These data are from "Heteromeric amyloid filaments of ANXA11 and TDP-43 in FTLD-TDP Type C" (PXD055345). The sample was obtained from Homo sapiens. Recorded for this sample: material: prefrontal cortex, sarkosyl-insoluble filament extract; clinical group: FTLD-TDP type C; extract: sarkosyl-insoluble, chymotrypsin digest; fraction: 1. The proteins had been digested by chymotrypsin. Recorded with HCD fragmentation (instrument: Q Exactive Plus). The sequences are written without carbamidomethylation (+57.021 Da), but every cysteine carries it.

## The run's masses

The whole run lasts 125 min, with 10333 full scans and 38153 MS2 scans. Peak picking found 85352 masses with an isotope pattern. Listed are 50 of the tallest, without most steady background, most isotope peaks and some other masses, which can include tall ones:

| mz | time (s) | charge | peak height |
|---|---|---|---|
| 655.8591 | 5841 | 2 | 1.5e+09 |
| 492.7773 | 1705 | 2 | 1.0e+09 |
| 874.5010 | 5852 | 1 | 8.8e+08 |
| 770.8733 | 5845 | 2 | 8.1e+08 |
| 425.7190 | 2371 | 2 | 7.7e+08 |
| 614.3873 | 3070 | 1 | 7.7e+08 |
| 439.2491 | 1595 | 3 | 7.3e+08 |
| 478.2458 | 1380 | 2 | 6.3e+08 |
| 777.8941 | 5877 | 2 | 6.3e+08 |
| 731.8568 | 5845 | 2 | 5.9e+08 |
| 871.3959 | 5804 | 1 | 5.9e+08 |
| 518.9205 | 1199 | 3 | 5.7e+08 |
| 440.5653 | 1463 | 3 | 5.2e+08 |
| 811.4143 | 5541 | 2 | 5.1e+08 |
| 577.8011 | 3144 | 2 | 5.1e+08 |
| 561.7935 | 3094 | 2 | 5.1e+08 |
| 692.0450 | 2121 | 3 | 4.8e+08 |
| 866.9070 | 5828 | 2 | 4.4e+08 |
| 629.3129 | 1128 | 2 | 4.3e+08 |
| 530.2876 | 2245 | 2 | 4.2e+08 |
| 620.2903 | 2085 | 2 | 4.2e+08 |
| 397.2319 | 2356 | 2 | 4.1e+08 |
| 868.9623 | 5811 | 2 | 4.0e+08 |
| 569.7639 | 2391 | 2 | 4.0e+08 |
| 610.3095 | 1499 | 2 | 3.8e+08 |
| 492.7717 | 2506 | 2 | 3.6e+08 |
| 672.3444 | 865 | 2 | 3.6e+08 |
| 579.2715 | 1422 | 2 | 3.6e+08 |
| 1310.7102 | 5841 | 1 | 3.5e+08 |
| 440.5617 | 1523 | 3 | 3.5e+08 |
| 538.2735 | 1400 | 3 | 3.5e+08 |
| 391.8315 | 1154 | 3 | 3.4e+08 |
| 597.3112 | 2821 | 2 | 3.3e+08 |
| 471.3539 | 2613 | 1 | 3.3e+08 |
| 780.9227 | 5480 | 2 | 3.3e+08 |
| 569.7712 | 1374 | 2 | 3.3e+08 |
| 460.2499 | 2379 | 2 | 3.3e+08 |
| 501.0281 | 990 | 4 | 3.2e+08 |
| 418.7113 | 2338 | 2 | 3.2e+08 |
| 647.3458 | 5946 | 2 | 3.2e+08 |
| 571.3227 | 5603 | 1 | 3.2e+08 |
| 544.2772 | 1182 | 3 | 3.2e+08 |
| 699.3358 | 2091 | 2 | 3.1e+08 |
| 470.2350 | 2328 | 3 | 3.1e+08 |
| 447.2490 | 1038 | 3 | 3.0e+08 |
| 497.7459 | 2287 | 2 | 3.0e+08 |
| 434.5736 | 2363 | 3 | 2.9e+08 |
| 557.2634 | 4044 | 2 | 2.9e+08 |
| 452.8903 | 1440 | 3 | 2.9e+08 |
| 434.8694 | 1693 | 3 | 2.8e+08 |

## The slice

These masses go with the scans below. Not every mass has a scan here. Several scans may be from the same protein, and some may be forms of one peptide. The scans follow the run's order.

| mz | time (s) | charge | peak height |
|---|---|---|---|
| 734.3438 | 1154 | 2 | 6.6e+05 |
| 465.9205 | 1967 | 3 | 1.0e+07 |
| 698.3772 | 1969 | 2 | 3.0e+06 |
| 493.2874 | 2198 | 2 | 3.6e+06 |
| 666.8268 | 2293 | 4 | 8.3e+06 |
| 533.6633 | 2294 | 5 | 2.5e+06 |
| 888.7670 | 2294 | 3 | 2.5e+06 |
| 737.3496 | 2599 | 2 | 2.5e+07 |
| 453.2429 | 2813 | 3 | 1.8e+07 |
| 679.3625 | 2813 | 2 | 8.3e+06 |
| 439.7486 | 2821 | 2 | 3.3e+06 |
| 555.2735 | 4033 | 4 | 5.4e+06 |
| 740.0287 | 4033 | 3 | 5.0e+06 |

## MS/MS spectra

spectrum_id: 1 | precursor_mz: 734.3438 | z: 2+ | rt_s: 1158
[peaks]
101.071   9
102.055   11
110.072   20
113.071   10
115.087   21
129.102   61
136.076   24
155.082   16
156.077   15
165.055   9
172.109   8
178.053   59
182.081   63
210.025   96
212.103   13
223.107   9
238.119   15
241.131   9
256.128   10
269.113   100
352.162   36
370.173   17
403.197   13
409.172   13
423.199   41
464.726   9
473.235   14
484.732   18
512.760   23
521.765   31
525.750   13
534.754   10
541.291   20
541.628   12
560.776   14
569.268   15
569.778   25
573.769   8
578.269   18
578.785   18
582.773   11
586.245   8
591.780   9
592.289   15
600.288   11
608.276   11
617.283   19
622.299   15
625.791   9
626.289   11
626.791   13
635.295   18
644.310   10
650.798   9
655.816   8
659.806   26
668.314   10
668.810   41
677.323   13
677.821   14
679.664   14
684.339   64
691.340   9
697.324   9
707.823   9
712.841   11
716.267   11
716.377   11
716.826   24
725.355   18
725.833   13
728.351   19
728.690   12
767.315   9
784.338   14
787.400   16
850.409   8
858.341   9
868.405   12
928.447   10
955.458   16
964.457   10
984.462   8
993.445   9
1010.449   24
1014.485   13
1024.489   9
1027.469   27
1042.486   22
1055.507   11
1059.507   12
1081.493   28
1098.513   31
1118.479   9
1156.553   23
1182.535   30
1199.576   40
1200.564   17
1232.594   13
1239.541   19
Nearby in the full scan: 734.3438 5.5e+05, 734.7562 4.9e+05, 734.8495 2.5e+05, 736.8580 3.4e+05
Candidate sequences:
* GGPGTASRPSSSR(cit)SY (strong)
Protein: Vimentin (VIM, P08670)
Fragment ions: immonium Y 136.076, int(GP) 155.082, y1 182.081, b3 212.103, int(PGT-H2O) 238.119, int(PGT) 256.128, y2 269.113, b5-H2O 352.162, b5 370.173, y3-NH3 409.172, b6-H2O 423.199, b13-NH3^2 591.780, b13^2 600.288, b14-NH3^2 635.295, y13-H2O^2 668.314, y13-NH3^2 668.810, y13^2 677.323, y13^2 iso1 677.821, b8 684.339, y14-NH3^2 697.324, parent-NH3^2 725.833, y7-NH3 767.315, y7 784.338, b10-H2O 850.409, b11 955.458, y9-NH3 1010.449, b12-H2O 1024.489, y9 1027.469, b12 1042.486, y10-NH3 1081.493, y10 1098.513, b13-NH3 1182.535, b13 1199.576, y12-NH3 1239.541

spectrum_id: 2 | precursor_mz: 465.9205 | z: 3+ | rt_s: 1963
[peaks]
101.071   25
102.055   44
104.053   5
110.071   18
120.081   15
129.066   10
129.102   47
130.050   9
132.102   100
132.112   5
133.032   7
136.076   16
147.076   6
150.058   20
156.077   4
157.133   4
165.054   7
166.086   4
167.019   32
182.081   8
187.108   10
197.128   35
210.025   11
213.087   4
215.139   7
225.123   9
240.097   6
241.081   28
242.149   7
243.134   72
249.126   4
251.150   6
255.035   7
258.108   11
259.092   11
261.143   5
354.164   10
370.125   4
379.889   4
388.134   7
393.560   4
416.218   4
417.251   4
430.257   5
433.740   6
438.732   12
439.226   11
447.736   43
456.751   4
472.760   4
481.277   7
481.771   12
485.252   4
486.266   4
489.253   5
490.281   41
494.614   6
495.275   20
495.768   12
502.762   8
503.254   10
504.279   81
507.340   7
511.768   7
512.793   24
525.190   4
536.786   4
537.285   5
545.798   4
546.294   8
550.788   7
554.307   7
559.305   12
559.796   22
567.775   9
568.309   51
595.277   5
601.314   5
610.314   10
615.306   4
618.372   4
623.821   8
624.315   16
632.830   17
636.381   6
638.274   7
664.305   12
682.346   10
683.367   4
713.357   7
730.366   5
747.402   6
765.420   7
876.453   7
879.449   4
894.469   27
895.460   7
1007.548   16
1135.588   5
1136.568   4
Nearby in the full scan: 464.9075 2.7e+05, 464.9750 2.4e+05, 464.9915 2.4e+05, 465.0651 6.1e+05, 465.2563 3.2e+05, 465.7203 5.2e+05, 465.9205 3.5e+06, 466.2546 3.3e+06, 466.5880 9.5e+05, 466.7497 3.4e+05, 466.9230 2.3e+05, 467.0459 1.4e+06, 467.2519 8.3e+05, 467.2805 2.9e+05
Candidate sequences:
* KKLHEEEIQEL (very strong)
Protein: Vimentin (VIM, P08670)
Fragment ions: immonium Q 101.071, immonium E 102.055, immonium H 110.071, b2^2 129.102, y1 132.102, int(QE-H2O) 240.097, int(EE-H2O) 241.081, int(IQ) 242.149, y2-H2O 243.134, int(LH) 251.150, int(QE) 258.108, int(EE) 259.092, y2 261.143, int(EEE-H2O) 370.125, int(EEE) 388.134, b7-H2O^2 438.732, b7-NH3^2 439.226, b7^2 447.736, b8-H2O^2 495.275, b8-NH3^2 495.768, b8^2 504.279, b4 507.340, int(HEEE) 525.190, b9-H2O^2 559.305, b9-NH3^2 559.796, b9^2 568.309, b5-H2O 618.372, b10-H2O^2 623.821, b10-NH3^2 624.315, b10^2 632.830, b5 636.381, b6 765.420, b7-H2O 876.453, b7 894.469, b8 1007.548

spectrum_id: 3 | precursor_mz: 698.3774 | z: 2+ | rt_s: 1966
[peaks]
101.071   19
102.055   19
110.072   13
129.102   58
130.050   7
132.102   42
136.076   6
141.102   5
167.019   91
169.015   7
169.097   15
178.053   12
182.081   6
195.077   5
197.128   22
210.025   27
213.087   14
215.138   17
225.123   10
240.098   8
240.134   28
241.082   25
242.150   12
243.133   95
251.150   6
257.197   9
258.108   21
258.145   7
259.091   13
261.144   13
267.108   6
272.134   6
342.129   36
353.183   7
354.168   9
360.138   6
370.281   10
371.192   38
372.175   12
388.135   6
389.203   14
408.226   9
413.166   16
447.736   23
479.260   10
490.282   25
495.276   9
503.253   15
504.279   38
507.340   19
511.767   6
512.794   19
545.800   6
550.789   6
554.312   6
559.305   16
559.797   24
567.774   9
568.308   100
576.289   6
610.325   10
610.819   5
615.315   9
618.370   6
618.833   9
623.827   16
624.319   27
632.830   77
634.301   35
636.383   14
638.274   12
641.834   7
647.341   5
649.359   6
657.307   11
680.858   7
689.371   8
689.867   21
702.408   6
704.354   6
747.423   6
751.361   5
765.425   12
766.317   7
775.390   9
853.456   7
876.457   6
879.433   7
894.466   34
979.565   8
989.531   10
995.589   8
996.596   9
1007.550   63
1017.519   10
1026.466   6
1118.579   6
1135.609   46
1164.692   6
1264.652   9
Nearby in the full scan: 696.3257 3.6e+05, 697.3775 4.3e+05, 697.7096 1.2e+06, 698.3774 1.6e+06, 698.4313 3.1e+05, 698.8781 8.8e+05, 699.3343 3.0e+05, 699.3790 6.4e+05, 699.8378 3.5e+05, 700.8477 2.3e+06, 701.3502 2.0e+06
The same neutral mass as scan 2, in a different charge state and at about the same time. Shared peaks include that scan's b7, b7^2, b8, b8^2, b9^2, b10^2, y1 and y2.
Candidate sequences:
* KKLHEEEIQEL (very strong)
Protein: Vimentin (VIM, P08670)
Fragment ions: immonium Q 101.071, immonium E 102.055, immonium H 110.072, y1 132.102, int(QE-H2O) 240.098, int(EE-H2O) 241.082, int(IQ) 242.150, y2-H2O 243.133, int(LH) 251.150, b2 257.197, int(QE) 258.108, int(EE) 259.091, y2 261.144, int(HE) 267.108, b3 370.281, y3-H2O 371.192, y3-NH3 372.175, int(EEE) 388.135, y3 389.203, b7^2 447.736, b8-H2O^2 495.276, b8^2 504.279, b4 507.340, b9-H2O^2 559.305, b9-NH3^2 559.797, b9^2 568.308, b5-H2O 618.370, b10-H2O^2 623.827, b10-NH3^2 624.319, b10^2 632.830, b5 636.383, parent-H2O^2 689.371, parent-NH3^2 689.867, b6 765.425, b7-H2O 876.457, b7 894.466, b8 1007.550, y8 1026.466, b9-NH3 1118.579, b9 1135.609, b10 1264.652

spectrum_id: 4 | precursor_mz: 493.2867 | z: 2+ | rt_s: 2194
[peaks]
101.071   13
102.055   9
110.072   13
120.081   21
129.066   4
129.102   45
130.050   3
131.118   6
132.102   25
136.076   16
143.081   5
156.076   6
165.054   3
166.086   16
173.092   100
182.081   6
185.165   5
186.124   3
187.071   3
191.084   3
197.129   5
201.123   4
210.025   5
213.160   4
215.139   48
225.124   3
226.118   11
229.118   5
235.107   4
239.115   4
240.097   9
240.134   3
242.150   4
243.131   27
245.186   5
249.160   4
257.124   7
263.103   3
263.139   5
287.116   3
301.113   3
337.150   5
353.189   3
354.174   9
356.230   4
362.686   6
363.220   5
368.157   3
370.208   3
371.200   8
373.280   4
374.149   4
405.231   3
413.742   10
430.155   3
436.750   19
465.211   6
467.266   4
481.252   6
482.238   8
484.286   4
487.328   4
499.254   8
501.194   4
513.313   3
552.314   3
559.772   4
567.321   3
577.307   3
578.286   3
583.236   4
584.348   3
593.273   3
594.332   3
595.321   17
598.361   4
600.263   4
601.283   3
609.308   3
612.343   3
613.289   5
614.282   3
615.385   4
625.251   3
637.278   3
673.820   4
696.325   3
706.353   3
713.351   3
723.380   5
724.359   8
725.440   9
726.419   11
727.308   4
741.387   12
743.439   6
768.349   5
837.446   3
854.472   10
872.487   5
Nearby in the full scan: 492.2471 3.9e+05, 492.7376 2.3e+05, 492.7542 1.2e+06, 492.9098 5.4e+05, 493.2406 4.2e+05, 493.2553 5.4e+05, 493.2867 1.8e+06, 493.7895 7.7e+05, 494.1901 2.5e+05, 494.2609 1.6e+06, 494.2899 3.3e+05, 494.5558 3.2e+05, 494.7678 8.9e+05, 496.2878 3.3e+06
Candidate sequences:
* LEQQNKIL (strong)
* LEQQNKLL (very weak)
The sequence fits with Ile and with Leu.
Protein: Vimentin (VIM, P08670) (or a close relative)
Fragment ions for the leading candidate: immonium Q 101.071, immonium E 102.055, y1 132.102, a2 215.139, b2-H2O 225.124, b2 243.131, y2 245.186, b3-H2O 353.189, int(NKI) 356.230, b6-NH3^2 362.686, b6^2 371.200, y3 373.280, y7^2 436.750, parent-H2O^2 484.286, y4 487.328, b4 499.254, y5-NH3 598.361, b5 613.289, y5 615.385, b6-H2O 723.380, b6-NH3 724.359, y6-NH3 726.419, b6 741.387, y6 743.439, b7-NH3 837.446, b7 854.472, y7 872.487

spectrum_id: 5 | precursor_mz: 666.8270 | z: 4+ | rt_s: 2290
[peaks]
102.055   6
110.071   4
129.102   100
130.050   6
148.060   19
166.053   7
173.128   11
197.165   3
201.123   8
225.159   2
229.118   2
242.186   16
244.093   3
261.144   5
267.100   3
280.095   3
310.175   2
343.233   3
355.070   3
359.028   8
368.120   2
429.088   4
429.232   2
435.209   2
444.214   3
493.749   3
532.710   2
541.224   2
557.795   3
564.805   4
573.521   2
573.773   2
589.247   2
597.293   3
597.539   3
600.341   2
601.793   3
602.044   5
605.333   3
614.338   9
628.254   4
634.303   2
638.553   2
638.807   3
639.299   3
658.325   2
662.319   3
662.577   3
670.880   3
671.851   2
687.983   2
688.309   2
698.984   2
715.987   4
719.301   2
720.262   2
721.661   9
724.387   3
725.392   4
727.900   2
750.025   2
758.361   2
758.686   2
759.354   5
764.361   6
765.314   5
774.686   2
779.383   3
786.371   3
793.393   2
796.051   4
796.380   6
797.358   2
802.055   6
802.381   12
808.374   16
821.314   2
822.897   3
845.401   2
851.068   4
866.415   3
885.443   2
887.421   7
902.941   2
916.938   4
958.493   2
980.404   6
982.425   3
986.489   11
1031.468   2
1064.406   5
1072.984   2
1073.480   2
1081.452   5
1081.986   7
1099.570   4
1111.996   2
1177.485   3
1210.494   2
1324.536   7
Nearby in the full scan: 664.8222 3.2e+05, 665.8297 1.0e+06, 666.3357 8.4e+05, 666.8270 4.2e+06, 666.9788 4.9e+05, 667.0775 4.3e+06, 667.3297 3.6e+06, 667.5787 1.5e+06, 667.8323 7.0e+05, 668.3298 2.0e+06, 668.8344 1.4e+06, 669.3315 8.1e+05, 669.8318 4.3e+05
Candidate sequences:
* IKTVETRDGQVINETSQHHDDLE (very strong)
Protein: Vimentin (VIM, P08670)
Fragment ions: immonium E 102.055, immonium H 110.071, y1-H2O 130.050, y1 148.060, b2-NH3 225.159, b2 242.186, y2 261.144, b3 343.233, int(HDD) 368.120, y9^2 541.224, b10^2 564.805, b11-H2O^2 605.333, b11^2 614.338, y5 628.254, y22^4 638.553, y22^4 iso1 638.807, parent-H2O^4 662.319, b12^2 670.880, b13^2 727.900, y6 765.314, y20^3 774.686, b21^3 802.055, y21^3 808.374, y22^3 851.068, y8 980.404, y9 1081.452, y19^2 1111.996, y10 1210.494, y11 1324.536

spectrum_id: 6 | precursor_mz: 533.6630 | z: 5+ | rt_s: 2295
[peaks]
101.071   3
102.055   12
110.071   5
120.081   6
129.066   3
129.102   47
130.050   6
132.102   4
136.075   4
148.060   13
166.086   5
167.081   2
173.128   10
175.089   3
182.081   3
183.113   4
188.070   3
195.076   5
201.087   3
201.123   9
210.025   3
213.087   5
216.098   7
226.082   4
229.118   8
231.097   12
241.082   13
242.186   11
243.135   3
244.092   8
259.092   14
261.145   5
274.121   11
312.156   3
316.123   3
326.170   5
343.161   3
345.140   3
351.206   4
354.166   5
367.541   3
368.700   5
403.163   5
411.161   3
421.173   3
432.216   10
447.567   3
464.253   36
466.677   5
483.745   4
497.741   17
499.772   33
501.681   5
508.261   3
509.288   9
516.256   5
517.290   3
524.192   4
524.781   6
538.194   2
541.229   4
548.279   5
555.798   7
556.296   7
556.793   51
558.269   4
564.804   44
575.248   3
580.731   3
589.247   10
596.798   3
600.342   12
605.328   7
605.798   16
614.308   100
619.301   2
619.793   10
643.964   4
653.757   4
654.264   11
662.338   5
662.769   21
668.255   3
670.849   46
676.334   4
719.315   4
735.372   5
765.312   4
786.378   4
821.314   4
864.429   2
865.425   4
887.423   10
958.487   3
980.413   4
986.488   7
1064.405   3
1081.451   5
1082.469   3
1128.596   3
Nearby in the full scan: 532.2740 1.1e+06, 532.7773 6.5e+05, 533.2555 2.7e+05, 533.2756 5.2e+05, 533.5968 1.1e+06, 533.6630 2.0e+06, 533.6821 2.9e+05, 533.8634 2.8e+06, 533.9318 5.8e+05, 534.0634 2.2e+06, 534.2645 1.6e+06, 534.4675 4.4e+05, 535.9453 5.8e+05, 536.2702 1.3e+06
The same neutral mass as scan 5, at another charge and at about the same time. Recurring here: scan 5's b2, b10^2, y1, y2, y6, y8, y9 and y9^2.
Candidate sequences:
* IKTVETRDGQVINETSQHHDDLE (strong)
Protein: Vimentin (VIM, P08670)
Fragment ions: immonium Q 101.071, immonium E 102.055, immonium H 110.071, y1-H2O 130.050, y1 148.060, b2 242.186, y2-H2O 243.135, y2 261.145, y9^2 541.229, b10-H2O^2 555.798, b10-NH3^2 556.296, b10^2 564.804, b11-H2O^2 605.328, y11-H2O^2 653.757, y11-NH3^2 654.264, y11^2 662.769, y12^2 719.315, y6 765.312, y8 980.413, y9 1081.451, b10 1128.596

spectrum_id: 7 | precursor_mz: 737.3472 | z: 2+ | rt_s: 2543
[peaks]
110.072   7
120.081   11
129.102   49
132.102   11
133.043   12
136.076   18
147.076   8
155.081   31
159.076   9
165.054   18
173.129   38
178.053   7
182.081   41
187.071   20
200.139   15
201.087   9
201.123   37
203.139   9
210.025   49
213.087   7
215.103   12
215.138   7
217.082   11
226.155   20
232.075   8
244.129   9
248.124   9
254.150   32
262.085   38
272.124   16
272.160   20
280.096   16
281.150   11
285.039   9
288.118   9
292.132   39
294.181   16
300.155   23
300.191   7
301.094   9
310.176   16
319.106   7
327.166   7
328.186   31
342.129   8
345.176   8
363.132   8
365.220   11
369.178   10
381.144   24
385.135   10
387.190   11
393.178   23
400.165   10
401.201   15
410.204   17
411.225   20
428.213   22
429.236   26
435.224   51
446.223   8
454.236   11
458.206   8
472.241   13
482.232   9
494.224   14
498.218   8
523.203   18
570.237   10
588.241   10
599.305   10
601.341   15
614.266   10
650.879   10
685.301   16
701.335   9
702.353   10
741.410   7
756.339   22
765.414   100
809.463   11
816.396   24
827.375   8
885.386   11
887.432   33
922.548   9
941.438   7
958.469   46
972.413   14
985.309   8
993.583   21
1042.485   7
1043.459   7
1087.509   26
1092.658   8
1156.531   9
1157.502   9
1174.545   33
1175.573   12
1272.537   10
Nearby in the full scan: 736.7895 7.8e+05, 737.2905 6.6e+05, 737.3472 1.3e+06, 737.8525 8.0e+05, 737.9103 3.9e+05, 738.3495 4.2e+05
Candidate sequences:
* ADLSEAANRNNDAL (very strong)
Protein: Vimentin (VIM, P08670)
Fragment ions: y1 132.102, a2 159.076, b2 187.071, y2 203.139, a3 272.160, b3 300.155, b4-H2O 369.178, b4 387.190, b5-H2O 498.218, y6 702.353, y7 816.396, y8 887.432, y9-NH3 941.438, y9 958.469, b10 1042.485, y10 1087.509, b11 1156.531, y11 1174.545
Probably co-isolated: GTSHVAISPSHRLL (2+, m/z 737.91): b5 482.232, y7 809.463, y8 922.548, y9 993.583, y10 1092.658

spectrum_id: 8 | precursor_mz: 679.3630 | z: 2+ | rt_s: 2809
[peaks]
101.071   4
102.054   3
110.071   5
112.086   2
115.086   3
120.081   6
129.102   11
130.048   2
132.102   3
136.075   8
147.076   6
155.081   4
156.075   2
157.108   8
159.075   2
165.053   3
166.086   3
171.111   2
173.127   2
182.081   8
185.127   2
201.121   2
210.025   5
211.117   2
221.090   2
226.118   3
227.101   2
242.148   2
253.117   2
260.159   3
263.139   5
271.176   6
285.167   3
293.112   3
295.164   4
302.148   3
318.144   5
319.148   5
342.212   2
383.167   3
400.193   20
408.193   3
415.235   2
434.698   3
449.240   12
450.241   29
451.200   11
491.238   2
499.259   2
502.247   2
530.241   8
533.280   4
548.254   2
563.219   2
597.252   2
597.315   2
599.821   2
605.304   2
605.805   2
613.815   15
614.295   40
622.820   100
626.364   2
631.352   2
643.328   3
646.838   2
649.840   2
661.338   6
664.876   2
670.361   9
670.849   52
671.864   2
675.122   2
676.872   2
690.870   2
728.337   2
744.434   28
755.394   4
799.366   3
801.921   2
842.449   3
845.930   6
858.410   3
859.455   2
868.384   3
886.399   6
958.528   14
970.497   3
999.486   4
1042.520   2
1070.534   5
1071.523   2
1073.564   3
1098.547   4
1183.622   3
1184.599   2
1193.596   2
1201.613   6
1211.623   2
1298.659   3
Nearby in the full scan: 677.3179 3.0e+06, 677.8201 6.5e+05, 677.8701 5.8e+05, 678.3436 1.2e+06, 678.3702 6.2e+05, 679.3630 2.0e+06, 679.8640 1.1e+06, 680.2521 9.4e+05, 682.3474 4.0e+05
Candidate sequences:
* RQDVDNASLARL (very strong)
Protein: Vimentin (VIM, P08670)
Fragment ions: immonium Q 101.071, immonium R-NH3 112.086, y1 132.102, y2-NH3 271.176, b2 285.167, y3-NH3 342.212, b3-NH3 383.167, b3 400.193, b8-H2O^2 434.698, b9-H2O^2 491.238, b4 499.259, b11-NH3^2 605.304, b11-NH3^2 iso1 605.805, b11^2 613.815, b5 614.295, parent-H2O^2 670.361, parent-NH3^2 670.849, b6 728.337, y7 744.434, b7 799.366, a8 858.410, y8 859.455, b8-H2O 868.384, b8 886.399, y9 958.528, b9 999.486, y10 1073.564, y11-NH3 1184.599, y11 1201.613

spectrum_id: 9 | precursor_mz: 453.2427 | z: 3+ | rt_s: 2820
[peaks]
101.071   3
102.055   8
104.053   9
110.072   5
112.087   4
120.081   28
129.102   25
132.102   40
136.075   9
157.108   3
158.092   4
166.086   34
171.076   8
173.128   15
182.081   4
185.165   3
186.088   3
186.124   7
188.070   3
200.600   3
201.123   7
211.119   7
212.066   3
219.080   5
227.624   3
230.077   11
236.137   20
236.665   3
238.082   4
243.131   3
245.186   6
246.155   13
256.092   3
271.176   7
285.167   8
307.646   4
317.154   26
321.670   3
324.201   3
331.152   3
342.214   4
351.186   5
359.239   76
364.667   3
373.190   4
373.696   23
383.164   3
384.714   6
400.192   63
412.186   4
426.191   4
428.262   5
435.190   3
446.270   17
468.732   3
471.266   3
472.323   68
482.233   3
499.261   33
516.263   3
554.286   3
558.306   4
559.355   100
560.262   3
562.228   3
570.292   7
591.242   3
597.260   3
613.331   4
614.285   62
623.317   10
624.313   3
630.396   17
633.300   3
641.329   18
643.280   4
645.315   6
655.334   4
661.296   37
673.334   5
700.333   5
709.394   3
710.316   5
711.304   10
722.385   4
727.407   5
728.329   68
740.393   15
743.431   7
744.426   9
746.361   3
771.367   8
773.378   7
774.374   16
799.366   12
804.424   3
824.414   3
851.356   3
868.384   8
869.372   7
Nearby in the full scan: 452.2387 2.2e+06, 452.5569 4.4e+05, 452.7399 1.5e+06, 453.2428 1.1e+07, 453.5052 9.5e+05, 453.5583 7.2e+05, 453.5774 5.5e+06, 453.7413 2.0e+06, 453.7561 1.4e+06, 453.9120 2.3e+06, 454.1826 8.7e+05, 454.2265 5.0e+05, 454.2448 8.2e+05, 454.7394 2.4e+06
The same neutral mass as scan 8, at another charge and at about the same time. Recurring here: that scan's b2, b3, b4, b5, b6, b7, y1 and y7.
Candidate sequences:
* RQDVDNASLARL (very strong)
Protein: Vimentin (VIM, P08670)
Fragment ions: immonium Q 101.071, immonium R-NH3 112.087, y1 132.102, int(NA-CO) 158.092, int(SL-CO) 173.128, int(NA) 186.088, b3^2 200.600, int(SL) 201.123, int(DN) 230.077, y4^2 236.665, y2-NH3 271.176, b2 285.167, b5^2 307.646, y3-NH3 342.214, y3 359.239, b6^2 364.667, b3-NH3 383.164, b3 400.192, int(SLAR) 428.262, b8-NH3^2 435.190, a4 471.266, y4 472.323, b4-NH3 482.233, b4 499.261, y5 559.355, b5-NH3 597.260, b5 614.285, y6 630.396, a6 700.333, b6-H2O 710.316, b6-NH3 711.304, y7-NH3 727.407, b6 728.329, y7 744.426, a7 771.367, b7 799.366, b8-H2O 868.384, b8-NH3 869.372

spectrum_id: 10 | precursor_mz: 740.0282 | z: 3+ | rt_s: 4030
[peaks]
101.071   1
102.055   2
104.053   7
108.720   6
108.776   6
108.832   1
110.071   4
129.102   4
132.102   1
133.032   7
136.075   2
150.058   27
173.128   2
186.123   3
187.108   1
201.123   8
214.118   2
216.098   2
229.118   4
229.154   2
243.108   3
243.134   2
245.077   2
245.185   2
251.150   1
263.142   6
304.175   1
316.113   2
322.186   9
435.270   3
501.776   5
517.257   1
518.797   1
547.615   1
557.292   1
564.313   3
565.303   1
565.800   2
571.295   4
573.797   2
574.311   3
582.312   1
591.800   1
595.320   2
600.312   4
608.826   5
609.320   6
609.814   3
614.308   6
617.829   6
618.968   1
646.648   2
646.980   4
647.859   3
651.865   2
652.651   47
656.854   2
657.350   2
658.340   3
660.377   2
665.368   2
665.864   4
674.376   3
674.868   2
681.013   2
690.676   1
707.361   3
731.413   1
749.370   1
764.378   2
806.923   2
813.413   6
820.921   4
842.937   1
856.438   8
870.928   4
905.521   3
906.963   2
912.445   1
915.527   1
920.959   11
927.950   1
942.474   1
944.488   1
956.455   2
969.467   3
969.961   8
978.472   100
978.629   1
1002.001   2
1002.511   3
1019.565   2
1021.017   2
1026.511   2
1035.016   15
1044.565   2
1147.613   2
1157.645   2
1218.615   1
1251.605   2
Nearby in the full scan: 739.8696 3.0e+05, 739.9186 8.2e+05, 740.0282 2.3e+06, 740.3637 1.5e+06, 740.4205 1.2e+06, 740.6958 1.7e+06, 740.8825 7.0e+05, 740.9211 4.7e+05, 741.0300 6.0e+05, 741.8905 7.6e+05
Candidate sequences:
* TNDKARVEVERDNLAEDIM (very strong)
Protein: Vimentin (VIM, P08670)
Fragment ions: immonium E 102.055, immonium M 104.053, y1 150.058, int(VE-CO) 201.123, b2 216.098, int(VE) 229.118, int(ED) 245.077, y2 263.142, int(AED) 316.113, b12^2 707.361, b13^2 764.378, b14^2 820.921, b15^2 856.438, b16-NH3^2 912.445, b16^2 920.959, y16^2 944.488, b17-H2O^2 969.467, b17-NH3^2 969.961, b17^2 978.472, y17^2 1002.001, y17^2 iso1 1002.511, b18-NH3^2 1026.511, b18^2 1035.016

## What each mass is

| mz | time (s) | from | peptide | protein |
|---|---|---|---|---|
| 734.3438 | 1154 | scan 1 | GGPGTASRPSSSR(cit)SY | VIM |
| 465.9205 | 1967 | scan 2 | KKLHEEEIQEL | VIM |
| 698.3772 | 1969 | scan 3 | KKLHEEEIQEL | VIM |
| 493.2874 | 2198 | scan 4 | LEQQNKIL | VIM (or a close relative) |
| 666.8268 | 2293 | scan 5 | IKTVETRDGQVINETSQHHDDLE | VIM |
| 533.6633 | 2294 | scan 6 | IKTVETRDGQVINETSQHHDDLE | VIM |
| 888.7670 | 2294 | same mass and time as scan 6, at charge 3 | IKTVETRDGQVINETSQHHDDLE | VIM |
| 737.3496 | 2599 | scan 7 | ADLSEAANRNNDAL | VIM |
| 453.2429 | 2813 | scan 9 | RQDVDNASLARL | VIM |
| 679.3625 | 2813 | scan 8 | RQDVDNASLARL | VIM |
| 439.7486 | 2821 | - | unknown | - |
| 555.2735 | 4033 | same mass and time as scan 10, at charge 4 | TNDKARVEVERDNLAEDIM | VIM |
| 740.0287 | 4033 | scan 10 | TNDKARVEVERDNLAEDIM | VIM |

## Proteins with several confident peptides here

- Scans 1, 2, 3, 4, 5, 6, 7, 8, 9 and 10: 7 peptides of Vimentin (VIM, P08670). These scans cover residues 16-30, 124-131, 165-183, 207-218, 235-245, 296-309 and 444-466 of its 466 residues. 1 of the peptides could also come from a close relative.